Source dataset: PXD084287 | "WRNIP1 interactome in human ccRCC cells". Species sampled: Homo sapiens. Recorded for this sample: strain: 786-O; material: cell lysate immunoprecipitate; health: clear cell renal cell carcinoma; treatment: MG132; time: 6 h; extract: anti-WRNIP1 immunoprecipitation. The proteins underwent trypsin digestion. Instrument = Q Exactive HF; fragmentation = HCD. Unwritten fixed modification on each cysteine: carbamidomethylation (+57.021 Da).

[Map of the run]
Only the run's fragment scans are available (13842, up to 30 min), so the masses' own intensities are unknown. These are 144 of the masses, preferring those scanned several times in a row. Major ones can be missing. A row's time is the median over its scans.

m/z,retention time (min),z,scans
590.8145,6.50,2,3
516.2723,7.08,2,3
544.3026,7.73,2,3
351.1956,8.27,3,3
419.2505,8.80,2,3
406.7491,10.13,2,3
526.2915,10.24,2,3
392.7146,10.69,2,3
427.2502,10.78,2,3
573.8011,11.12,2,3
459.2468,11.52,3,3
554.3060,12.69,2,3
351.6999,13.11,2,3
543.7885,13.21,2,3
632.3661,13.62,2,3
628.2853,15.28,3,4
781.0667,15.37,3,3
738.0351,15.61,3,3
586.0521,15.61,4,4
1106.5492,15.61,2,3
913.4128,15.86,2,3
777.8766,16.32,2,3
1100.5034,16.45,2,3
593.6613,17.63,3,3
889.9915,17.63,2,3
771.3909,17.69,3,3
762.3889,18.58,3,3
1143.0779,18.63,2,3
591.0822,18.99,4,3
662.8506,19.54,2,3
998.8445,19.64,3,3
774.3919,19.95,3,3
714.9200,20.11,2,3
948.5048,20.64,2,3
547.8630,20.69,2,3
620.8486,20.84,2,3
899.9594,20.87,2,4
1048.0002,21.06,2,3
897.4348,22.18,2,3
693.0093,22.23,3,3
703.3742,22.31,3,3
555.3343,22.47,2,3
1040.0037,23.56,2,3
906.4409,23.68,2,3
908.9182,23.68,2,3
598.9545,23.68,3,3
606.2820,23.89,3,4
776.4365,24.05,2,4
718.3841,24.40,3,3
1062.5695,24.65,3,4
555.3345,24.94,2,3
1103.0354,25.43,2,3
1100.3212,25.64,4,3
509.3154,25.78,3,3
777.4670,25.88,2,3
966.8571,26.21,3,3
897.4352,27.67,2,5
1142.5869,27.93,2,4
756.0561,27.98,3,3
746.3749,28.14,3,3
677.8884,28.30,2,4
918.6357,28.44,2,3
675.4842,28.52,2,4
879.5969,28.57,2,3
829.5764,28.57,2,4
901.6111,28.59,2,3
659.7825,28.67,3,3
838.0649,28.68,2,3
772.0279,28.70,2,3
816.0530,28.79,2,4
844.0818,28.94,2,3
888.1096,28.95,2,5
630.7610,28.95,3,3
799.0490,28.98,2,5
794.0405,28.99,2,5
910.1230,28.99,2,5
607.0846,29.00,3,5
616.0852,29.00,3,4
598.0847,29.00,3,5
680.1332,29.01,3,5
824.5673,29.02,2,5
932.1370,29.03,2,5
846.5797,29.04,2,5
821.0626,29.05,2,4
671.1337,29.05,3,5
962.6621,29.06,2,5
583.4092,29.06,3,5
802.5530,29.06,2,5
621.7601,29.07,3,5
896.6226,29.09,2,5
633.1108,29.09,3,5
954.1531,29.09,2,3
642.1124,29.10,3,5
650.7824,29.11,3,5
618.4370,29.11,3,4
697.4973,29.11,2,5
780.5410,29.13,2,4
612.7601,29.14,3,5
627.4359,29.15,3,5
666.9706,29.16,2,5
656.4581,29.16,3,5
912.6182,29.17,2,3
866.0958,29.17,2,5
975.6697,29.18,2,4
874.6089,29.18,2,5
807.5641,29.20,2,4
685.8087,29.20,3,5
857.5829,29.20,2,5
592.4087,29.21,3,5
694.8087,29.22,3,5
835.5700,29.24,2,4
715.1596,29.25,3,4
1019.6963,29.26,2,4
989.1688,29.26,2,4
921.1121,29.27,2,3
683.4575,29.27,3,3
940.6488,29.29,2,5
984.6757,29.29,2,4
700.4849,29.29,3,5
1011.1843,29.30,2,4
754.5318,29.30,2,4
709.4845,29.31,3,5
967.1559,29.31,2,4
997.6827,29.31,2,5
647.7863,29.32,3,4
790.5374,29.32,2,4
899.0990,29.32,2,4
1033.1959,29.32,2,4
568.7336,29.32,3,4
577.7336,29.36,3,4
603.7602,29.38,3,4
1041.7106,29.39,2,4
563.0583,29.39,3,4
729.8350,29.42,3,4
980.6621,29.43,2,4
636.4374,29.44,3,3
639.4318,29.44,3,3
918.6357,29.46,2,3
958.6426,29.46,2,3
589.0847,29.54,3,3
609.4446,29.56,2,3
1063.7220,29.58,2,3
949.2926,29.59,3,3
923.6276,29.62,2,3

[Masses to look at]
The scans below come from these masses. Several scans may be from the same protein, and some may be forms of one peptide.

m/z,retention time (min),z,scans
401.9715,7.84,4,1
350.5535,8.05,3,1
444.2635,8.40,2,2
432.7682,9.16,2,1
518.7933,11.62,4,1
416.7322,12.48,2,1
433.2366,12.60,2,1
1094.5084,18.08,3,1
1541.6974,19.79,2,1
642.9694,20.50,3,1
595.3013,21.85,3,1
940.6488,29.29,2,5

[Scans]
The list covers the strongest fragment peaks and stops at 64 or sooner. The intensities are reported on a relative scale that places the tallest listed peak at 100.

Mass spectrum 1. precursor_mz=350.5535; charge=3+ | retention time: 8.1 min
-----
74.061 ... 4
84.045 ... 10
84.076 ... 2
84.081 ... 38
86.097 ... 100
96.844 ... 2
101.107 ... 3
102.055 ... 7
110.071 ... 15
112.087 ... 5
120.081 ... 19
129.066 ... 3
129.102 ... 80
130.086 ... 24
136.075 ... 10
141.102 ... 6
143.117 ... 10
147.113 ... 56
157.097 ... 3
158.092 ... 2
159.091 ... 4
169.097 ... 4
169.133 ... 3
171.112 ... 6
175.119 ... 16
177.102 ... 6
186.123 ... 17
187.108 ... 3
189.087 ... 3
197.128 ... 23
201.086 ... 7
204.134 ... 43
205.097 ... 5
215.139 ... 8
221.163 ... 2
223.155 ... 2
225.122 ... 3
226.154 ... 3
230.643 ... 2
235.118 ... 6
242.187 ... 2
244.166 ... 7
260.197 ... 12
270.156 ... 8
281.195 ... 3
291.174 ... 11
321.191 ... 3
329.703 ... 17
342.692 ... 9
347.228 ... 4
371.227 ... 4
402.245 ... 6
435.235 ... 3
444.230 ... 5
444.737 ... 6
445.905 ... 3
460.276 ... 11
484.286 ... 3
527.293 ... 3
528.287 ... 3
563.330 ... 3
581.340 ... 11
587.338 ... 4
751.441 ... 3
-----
Rank 1: GKIGLPHSIK
Confidence: 99%
Also possible: none in contention
Matched peaks:
| m/z | ion |
|---|---|
| 147.113 | y1 |
| 74.061 | y1++ |
| 260.197 | y2 |
| 347.228 | y3 |
| 484.286 | y4 |
| 581.340 | y5 |
| 291.174 | y5++ |
| 751.441 | y7 |
| 186.123 | b2 |
| 129.102 | y1-H2O |
| 130.086 | y1-NH3 |
| 242.187 | y2-H2O |
| 563.330 | y5-H2O |
| 169.097 | b2-NH3 |
| 281.195 | b3-H2O |
| 141.102 | b3-H2O++ |
| 226.154 | b5-H2O++ |
| 435.235 | int(LPHS) |
| 84.081 | K-NH3 immonium |
| 86.097 | L/I immonium |
| 101.107 | K immonium |
| 110.071 | H immonium |

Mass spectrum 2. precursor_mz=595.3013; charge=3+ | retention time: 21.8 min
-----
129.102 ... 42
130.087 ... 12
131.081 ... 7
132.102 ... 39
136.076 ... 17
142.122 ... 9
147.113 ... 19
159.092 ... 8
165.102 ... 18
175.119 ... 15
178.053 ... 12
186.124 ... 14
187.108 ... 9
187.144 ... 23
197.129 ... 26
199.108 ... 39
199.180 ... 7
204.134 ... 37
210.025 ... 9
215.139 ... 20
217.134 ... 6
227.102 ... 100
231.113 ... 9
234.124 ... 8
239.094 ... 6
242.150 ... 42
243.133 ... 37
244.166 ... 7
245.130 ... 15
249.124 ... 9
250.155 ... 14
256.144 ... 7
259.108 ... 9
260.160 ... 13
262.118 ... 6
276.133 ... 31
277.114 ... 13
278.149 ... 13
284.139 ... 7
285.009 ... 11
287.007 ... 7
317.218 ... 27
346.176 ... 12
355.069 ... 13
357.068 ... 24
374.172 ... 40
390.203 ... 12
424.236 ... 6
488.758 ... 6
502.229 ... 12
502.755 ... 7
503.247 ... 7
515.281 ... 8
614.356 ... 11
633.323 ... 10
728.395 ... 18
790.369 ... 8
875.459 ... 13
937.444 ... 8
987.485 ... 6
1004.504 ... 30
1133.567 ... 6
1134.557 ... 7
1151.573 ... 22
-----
Rank 1: LTGKDVNFEFPEFQL
Confidence: 99%
Also possible: none in contention
Matched peaks:
| m/z | ion |
|---|---|
| 132.102 | y1 |
| 260.160 | y2 |
| 633.323 | y5 |
| 215.139 | b2 |
| 515.281 | b5 |
| 614.356 | b6 |
| 728.395 | b7 |
| 875.459 | b8 |
| 1004.504 | b9 |
| 502.755 | b9++ |
| 1151.573 | b10 |
| 242.150 | y2-H2O |
| 243.133 | y2-NH3 |
| 390.203 | y3-NH3 |
| 197.129 | b2-H2O |
| 987.485 | b9-NH3 |
| 1133.567 | b10-H2O |
| 1134.557 | b10-NH3 |
| 187.144 | a2 |
| 244.166 | a3 |
| 374.172 | int(EFP) |
| 502.229 | int(PEFQ) |

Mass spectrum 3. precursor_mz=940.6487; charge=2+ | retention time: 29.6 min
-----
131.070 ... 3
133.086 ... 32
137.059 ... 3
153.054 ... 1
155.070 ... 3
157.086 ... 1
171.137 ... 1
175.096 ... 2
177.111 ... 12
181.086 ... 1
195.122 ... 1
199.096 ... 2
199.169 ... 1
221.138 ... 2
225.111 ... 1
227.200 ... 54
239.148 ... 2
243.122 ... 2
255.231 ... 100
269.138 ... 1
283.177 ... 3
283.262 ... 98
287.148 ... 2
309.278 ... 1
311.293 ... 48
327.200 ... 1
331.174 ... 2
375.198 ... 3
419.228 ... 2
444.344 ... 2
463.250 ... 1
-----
Rank 1: not identified

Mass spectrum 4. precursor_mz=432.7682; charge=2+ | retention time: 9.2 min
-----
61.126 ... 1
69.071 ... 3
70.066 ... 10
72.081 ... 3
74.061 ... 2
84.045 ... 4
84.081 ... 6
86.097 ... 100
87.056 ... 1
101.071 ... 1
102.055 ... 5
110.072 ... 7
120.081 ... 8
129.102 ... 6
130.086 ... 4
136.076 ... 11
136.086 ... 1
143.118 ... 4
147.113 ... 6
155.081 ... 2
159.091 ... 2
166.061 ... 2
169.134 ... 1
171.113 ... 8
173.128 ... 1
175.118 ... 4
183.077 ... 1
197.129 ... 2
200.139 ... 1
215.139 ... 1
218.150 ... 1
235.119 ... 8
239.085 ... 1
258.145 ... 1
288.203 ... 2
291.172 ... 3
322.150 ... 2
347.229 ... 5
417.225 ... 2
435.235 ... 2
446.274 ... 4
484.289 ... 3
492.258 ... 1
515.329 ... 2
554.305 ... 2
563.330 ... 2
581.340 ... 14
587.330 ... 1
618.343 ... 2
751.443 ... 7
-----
Compared with scan 1, this peptide measures about 185.12 Da lighter. Recurring here: scan 1's y1, y3, y4, y5, y5++ and y7.
Rank 1: IGLPHSIK
Confidence: 99%
Also possible: none in contention
Matched peaks:
| m/z | ion |
|---|---|
| 147.113 | y1 |
| 347.229 | y3 |
| 484.289 | y4 |
| 581.340 | y5 |
| 291.172 | y5++ |
| 751.443 | y7 |
| 171.113 | b2 |
| 129.102 | y1-H2O |
| 130.086 | y1-NH3 |
| 563.330 | y5-H2O |
| 587.330 | b6-H2O |
| 143.118 | a2 |
| 235.119 | int(PH) |
| 322.150 | int(PHS) |
| 435.235 | int(LPHS) |
| 70.066 | P immonium |
| 84.081 | K-NH3 immonium |
| 86.097 | L/I immonium |
| 110.072 | H immonium |

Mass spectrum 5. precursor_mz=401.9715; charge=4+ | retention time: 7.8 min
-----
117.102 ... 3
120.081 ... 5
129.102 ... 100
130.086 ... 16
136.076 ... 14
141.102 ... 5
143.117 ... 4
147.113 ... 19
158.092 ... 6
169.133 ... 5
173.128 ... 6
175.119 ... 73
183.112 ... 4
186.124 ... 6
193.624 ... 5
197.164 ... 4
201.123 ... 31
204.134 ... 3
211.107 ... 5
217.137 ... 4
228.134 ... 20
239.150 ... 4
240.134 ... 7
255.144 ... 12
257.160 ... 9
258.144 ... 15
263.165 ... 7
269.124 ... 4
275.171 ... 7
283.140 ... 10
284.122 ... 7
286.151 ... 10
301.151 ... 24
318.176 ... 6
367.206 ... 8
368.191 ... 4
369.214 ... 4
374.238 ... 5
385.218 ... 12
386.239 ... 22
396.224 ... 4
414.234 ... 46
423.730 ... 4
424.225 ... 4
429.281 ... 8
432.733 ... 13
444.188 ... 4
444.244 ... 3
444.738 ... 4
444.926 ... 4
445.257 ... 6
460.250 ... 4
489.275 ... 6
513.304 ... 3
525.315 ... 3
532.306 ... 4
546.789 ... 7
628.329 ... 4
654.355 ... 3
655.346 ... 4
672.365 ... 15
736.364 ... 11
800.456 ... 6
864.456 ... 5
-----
Rank 1: KGDIVDIKGM[Oxidation]GTVQK
Confidence: 99%
Also possible: none in contention
Matched peaks:
| m/z | ion |
|---|---|
| 147.113 | y1 |
| 275.171 | y2 |
| 374.238 | y3 |
| 532.306 | y5 |
| 736.364 | y7 |
| 864.456 | y8 |
| 432.733 | y8++ |
| 489.275 | y9++ |
| 546.789 | y10++ |
| 186.124 | b2 |
| 301.151 | b3 |
| 414.234 | b4 |
| 513.304 | b5 |
| 628.329 | b6 |
| 444.244 | b13+++ |
| 129.102 | y1-H2O |
| 130.086 | y1-NH3 |
| 257.160 | y2-H2O |
| 258.144 | y2-NH3 |
| 672.365 | y7-CH4SO |
| 800.456 | y8-CH4SO |
| 423.730 | y8-H2O++ |
| 424.225 | y8-NH3++ |
| 283.140 | b3-H2O |
| 284.122 | b3-NH3 |
| 396.224 | b4-H2O |
| 386.239 | a4 |

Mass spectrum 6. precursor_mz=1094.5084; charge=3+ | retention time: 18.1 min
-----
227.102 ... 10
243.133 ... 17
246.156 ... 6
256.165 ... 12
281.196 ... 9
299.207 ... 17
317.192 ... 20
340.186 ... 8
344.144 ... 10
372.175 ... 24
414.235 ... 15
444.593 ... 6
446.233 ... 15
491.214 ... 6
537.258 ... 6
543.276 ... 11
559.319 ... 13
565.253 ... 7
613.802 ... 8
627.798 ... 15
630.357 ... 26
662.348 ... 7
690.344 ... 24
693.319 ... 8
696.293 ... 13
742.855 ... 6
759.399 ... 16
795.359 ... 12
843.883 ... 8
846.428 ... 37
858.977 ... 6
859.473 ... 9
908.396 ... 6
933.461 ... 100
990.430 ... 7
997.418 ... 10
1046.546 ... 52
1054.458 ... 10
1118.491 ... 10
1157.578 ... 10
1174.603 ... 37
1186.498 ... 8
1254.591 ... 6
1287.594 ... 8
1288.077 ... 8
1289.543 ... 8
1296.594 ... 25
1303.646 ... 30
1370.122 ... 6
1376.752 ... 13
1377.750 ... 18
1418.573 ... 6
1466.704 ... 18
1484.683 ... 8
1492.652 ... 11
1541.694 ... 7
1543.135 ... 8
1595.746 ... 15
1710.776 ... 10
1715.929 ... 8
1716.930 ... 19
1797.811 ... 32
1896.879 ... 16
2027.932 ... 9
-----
Rank 1: AKVDEFPLCGHMVSDEYEQLSSEALEAAR
Confidence: 99%
Also possible: none in contention
Matched peaks:
| m/z | ion |
|---|---|
| 246.156 | y2 |
| 317.192 | y3 |
| 446.233 | y4 |
| 559.319 | y5 |
| 630.357 | y6 |
| 759.399 | y7 |
| 846.428 | y8 |
| 933.461 | y9 |
| 1046.546 | y10 |
| 1174.603 | y11 |
| 1303.646 | y12 |
| 1466.704 | y13 |
| 1595.746 | y14 |
| 1710.776 | y15 |
| 1797.811 | y16 |
| 1896.879 | y17 |
| 2027.932 | y18 |
| 1296.594 | y23++ |
| 1370.122 | y24++ |
| 1541.694 | y27++ |
| 299.207 | b3 |
| 414.235 | b4 |
| 543.276 | b5 |
| 690.344 | b6 |
| 1254.591 | b11 |
| 627.798 | b11++ |
| 693.319 | b12++ |
| 742.855 | b13++ |
| 843.883 | b15++ |
| 908.396 | b16++ |
| 1054.458 | b18++ |
| 1118.491 | b19++ |
| 1157.578 | y11-NH3 |
| 1288.077 | y23-NH3++ |
| 281.196 | b3-H2O |
| 662.348 | a6 |
| 243.133 | int(LE) |
| 344.144 | int(VDE) |
| 491.214 | int(VDEF) |
| 565.253 | int(PLCGH) |
| 696.293 | int(PLCGHM) |

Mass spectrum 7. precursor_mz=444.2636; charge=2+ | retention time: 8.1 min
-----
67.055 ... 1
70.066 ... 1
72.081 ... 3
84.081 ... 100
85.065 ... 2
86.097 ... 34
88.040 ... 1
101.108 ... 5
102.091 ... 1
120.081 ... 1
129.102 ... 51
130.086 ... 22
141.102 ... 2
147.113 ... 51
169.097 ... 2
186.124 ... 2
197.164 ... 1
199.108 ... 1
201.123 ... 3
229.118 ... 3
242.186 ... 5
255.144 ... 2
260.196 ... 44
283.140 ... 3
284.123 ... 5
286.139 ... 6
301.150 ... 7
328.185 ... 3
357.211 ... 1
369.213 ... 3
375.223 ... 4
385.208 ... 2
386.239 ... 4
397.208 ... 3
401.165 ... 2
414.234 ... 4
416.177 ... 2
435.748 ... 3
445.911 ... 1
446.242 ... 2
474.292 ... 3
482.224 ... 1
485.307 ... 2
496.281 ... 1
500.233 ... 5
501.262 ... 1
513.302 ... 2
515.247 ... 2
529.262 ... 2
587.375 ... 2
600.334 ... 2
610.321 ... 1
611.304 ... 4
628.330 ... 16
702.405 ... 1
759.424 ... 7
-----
Against scan 5, this peptide measures about 717.34 Da lighter. Shared peaks include scan 5's b2, b3, b4, b5, b6 and y1.
Rank 1: KGDIVDIK
Confidence: 99%
Also possible: none in contention
Matched peaks:
| m/z | ion |
|---|---|
| 147.113 | y1 |
| 260.196 | y2 |
| 375.223 | y3 |
| 474.292 | y4 |
| 587.375 | y5 |
| 702.405 | y6 |
| 759.424 | y7 |
| 186.124 | b2 |
| 301.150 | b3 |
| 414.234 | b4 |
| 513.302 | b5 |
| 628.330 | b6 |
| 129.102 | y1-H2O |
| 130.086 | y1-NH3 |
| 242.186 | y2-H2O |
| 357.211 | y3-H2O |
| 169.097 | b2-NH3 |
| 283.140 | b3-H2O |
| 284.123 | b3-NH3 |
| 397.208 | b4-NH3 |
| 199.108 | b4-NH3++ |
| 496.281 | b5-NH3 |
| 610.321 | b6-H2O |
| 611.304 | b6-NH3 |
| 101.108 | a1 |
| 386.239 | a4 |
| 485.307 | a5 |
| 600.334 | a6 |
| 435.748 | precursor-NH3++ |
| 201.123 | int(DI-CO) |
| 229.118 | int(DI) |
| 286.139 | int(GDI) |
| 328.185 | int(DIV) |
| 385.208 | int(GDIV) |
| 72.081 | V immonium |
| 84.081 | K-NH3 immonium |
| 86.097 | L/I immonium |
| 88.040 | D immonium |

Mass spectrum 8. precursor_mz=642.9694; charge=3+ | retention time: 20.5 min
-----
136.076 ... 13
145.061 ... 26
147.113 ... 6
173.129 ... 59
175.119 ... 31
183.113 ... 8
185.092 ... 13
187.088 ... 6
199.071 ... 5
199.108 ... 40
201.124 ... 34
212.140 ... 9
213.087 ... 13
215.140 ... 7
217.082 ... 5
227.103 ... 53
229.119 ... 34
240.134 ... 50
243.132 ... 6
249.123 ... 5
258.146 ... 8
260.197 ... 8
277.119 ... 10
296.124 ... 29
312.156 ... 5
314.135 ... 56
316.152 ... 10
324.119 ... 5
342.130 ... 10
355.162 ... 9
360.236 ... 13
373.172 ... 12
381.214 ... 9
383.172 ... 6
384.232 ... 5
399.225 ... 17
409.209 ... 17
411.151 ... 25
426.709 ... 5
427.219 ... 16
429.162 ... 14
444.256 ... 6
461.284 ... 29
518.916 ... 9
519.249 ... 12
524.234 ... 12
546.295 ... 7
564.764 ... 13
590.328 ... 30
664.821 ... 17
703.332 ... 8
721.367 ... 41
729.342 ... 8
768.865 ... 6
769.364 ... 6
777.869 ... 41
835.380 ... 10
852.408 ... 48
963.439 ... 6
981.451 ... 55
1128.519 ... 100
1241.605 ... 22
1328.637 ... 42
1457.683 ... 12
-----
Rank 1: GSLDPESIFEMMETGKR
Confidence: 99%
Also possible: none in contention
Matched peaks:
| m/z | ion |
|---|---|
| 175.119 | y1 |
| 360.236 | y3 |
| 461.284 | y4 |
| 590.328 | y5 |
| 721.367 | y6 |
| 852.408 | y7 |
| 426.709 | y7++ |
| 981.451 | y8 |
| 1128.519 | y9 |
| 564.764 | y9++ |
| 1241.605 | y10 |
| 1328.637 | y11 |
| 664.821 | y11++ |
| 1457.683 | y12 |
| 729.342 | y12++ |
| 777.869 | y13++ |
| 835.380 | y14++ |
| 145.061 | b2 |
| 258.146 | b3 |
| 373.172 | b4 |
| 444.256 | y4-NH3 |
| 963.439 | y8-H2O |
| 768.865 | y13-H2O++ |
| 240.134 | b3-H2O |
| 355.162 | b4-H2O |
| 173.129 | int(SL-CO) |
| 183.113 | int(SL-H2O) |
| 185.092 | int(DP-CO) |
| 199.071 | int(ES-H2O) |
| 199.108 | int(PE-CO) |
| 201.124 | int(SL) |
| 213.087 | int(DP) |
| 217.082 | int(ES) |
| 227.103 | int(PE) |
| 229.119 | int(LD) |
| 249.123 | int(FE-CO) |
| 277.119 | int(FE) |
| 296.124 | int(PES-H2O) |
| 314.135 | int(PES) |
| 316.152 | int(SLD) |
| 324.119 | int(DPE-H2O) |
| 342.130 | int(DPE) |
| 427.219 | int(PESI) |
| 429.162 | int(DPES) |
| 703.332 | int(PESIFE) |
| 769.364 | y13-H2O++ isotope |

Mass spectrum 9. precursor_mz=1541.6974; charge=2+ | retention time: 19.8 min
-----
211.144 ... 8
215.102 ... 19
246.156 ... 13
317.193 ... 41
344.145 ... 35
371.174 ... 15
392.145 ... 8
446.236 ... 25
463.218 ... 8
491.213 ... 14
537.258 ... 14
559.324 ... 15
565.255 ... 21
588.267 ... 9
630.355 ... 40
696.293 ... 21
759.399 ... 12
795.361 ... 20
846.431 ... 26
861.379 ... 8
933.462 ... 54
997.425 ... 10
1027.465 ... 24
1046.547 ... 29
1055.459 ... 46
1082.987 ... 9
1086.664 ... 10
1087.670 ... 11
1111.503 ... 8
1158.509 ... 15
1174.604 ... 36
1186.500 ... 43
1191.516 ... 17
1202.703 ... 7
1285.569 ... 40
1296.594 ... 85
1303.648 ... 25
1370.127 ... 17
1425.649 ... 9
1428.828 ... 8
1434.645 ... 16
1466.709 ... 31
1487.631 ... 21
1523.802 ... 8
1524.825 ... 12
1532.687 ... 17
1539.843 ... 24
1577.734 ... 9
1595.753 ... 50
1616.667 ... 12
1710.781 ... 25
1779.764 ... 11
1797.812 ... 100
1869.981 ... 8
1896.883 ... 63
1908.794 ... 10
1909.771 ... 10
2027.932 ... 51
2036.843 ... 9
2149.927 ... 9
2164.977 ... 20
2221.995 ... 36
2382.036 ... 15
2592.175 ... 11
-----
Compared with scan 6, this peptide measures about 199.12 Da lighter. Shared peaks include scan 6's y13, y14, y15, y16, y17, y18, y23++ and y24++. Shifted by that mass: scan 6's b5 to 344.145 (b3 here), b6 to 491.213 (b4 here), b11 to 1055.459 (b9 here).
Rank 1: VDEFPLCGHMVSDEYEQLSSEALEAAR
Confidence: 99%
Also possible: none in contention
Matched peaks:
| m/z | ion |
|---|---|
| 246.156 | y2 |
| 317.193 | y3 |
| 446.236 | y4 |
| 559.324 | y5 |
| 630.355 | y6 |
| 759.399 | y7 |
| 846.431 | y8 |
| 933.462 | y9 |
| 1046.547 | y10 |
| 1174.604 | y11 |
| 1303.648 | y12 |
| 1466.709 | y13 |
| 1595.753 | y14 |
| 1710.781 | y15 |
| 1797.812 | y16 |
| 1896.883 | y17 |
| 2027.932 | y18 |
| 2164.977 | y19 |
| 1082.987 | y19++ |
| 2221.995 | y20 |
| 1111.503 | y20++ |
| 2382.036 | y21 |
| 1191.516 | y21++ |
| 2592.175 | y23 |
| 1296.594 | y23++ |
| 1370.127 | y24++ |
| 1434.645 | y25++ |
| 215.102 | b2 |
| 344.145 | b3 |
| 491.213 | b4 |
| 588.267 | b5 |
| 861.379 | b7 |
| 1055.459 | b9 |
| 1186.500 | b10 |
| 1285.569 | b11 |
| 1487.631 | b13 |
| 1616.667 | b14 |
| 2036.843 | b17 |
| 2149.927 | b18 |
| 1577.734 | y14-H2O |
| 1425.649 | y25-H2O++ |
| 463.218 | a4 |
| 1027.465 | a9 |
| 1158.509 | a10 |
| 1532.687 | precursor-H2O++ |
| 211.144 | int(PL) |
| 371.174 | int(PLC) |
| 392.145 | int(DEF) |
| 565.255 | int(PLCGH) |
| 696.293 | int(PLCGHM) |

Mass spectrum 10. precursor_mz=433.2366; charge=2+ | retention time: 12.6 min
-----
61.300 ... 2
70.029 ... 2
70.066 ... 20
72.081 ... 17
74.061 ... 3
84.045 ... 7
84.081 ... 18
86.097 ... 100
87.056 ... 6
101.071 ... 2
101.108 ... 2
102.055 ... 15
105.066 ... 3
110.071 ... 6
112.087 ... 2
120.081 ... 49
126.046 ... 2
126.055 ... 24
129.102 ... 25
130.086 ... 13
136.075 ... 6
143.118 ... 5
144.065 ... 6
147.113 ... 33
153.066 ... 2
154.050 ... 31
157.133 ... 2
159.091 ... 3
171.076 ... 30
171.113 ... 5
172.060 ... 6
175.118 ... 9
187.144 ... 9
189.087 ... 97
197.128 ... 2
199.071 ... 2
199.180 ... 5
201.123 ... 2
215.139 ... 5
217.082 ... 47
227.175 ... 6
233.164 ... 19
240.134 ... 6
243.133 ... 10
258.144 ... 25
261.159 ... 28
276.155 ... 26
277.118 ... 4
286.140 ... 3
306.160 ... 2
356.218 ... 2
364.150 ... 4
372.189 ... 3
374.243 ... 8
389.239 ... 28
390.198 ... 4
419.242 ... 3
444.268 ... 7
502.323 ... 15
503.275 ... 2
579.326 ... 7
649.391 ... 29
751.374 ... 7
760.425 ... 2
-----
Rank 1: ESFELIK
Confidence: 70%
Also possible: none in contention
Matched peaks:
| m/z | ion |
|---|---|
| 147.113 | y1 |
| 502.323 | y4 |
| 649.391 | y5 |
| 217.082 | b2 |
| 364.150 | b3 |
| 129.102 | y1-H2O |
| 130.086 | y1-NH3 |
| 199.071 | b2-H2O |
| 102.055 | a1 |
| 189.087 | a2 |
| 199.180 | int(LI-CO) |
| 215.139 | int(EL-CO) |
| 227.175 | int(LI) |
| 243.133 | int(EL) |
| 277.118 | int(FE) |
| 356.218 | int(ELI) |
| 84.045 | E-H2O immonium |
| 84.081 | K-NH3 immonium |
| 86.097 | L/I immonium |
| 101.108 | K immonium |
| 120.081 | F immonium |

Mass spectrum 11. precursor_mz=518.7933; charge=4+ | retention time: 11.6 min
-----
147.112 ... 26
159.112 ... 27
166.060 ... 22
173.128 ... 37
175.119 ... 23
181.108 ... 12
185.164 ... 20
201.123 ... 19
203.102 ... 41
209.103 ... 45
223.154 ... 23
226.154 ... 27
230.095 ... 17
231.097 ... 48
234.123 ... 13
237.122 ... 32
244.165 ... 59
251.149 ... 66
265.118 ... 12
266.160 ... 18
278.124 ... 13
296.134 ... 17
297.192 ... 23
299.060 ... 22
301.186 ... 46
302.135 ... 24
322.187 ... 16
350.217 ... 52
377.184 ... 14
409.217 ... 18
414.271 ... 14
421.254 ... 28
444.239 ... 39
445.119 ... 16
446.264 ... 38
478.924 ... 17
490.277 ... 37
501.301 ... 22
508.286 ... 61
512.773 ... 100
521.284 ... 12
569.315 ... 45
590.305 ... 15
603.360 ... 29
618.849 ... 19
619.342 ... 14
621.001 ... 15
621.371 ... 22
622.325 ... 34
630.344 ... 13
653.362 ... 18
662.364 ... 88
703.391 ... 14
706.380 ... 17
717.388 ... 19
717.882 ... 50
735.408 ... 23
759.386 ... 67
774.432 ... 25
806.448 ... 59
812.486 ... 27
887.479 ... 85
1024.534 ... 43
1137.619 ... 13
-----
Rank 1: not identified

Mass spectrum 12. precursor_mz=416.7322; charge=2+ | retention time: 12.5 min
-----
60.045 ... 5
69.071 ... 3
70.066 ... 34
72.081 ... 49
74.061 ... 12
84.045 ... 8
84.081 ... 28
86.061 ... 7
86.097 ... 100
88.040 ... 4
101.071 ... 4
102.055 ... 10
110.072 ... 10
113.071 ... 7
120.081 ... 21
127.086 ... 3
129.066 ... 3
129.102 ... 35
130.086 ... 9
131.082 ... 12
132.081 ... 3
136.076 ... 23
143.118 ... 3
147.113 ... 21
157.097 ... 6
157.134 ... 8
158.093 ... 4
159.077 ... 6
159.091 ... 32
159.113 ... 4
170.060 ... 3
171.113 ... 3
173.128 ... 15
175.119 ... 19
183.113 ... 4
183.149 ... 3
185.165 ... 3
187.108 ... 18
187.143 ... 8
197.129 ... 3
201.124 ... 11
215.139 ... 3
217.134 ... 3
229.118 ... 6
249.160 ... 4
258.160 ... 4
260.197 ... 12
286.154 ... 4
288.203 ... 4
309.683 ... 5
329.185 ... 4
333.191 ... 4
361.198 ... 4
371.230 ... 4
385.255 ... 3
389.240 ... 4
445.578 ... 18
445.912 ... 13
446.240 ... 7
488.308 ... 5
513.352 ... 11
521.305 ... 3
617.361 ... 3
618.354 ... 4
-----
Rank 1: GTWVQ[Deamidated]LK
Confidence: 85%
Also possible: none in contention
Matched peaks:
| m/z | ion |
|---|---|
| 147.113 | y1 |
| 260.197 | y2 |
| 389.240 | y3 |
| 488.308 | y4 |
| 159.077 | b2 |
| 129.102 | y1-H2O |
| 130.086 | y1-NH3 |
| 371.230 | y3-H2O |
| 329.185 | y5-NH3++ |
| 131.082 | a2 |
| 72.081 | V immonium |
| 74.061 | T immonium |
| 84.081 | K-NH3 immonium |
| 86.097 | L/I immonium |
| 159.091 | W immonium |

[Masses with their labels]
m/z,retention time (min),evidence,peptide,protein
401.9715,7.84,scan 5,KGDIVDIKGM[Oxidation]GTVQK,RPL21
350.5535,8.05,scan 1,GKIGLPHSIK,RBM39
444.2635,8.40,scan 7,KGDIVDIK,RPL21
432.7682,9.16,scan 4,IGLPHSIK,RBM39
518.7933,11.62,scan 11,not assigned,-
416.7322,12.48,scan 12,GTWVQ[Deamidated]LK,RPL21
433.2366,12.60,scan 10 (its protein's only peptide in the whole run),ESFELIK (uncertain),"SCN7A, if the peptide is right (rests on one peptide)"
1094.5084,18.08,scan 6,AKVDEFPLCGHMVSDEYEQLSSEALEAAR,RPL10
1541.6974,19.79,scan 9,VDEFPLCGHMVSDEYEQLSSEALEAAR,RPL10
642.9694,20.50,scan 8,GSLDPESIFEMMETGKR,EXOSC7
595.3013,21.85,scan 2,LTGKDVNFEFPEFQL,RPS7
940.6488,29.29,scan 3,"probably a PEG-type polymer or detergent, one of a series 44.026 Da apart in neutral mass",-

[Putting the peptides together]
- Scans 1 and 4: 2 peptides of RNA-binding protein 39 (RBM39, Q14498). These scans cover residues 110-119 of its 530 residues.
- Scans 5, 7 and 12: 3 peptides of Large ribosomal subunit protein eL21 (RPL21, P46778). These scans cover residues 36-50 and 123-129 of its 160 residues.
- Scans 6 and 9: 2 peptides of Large ribosomal subunit protein uL16 (RPL10, P27635). These scans cover residues 41-69 of its 214 residues.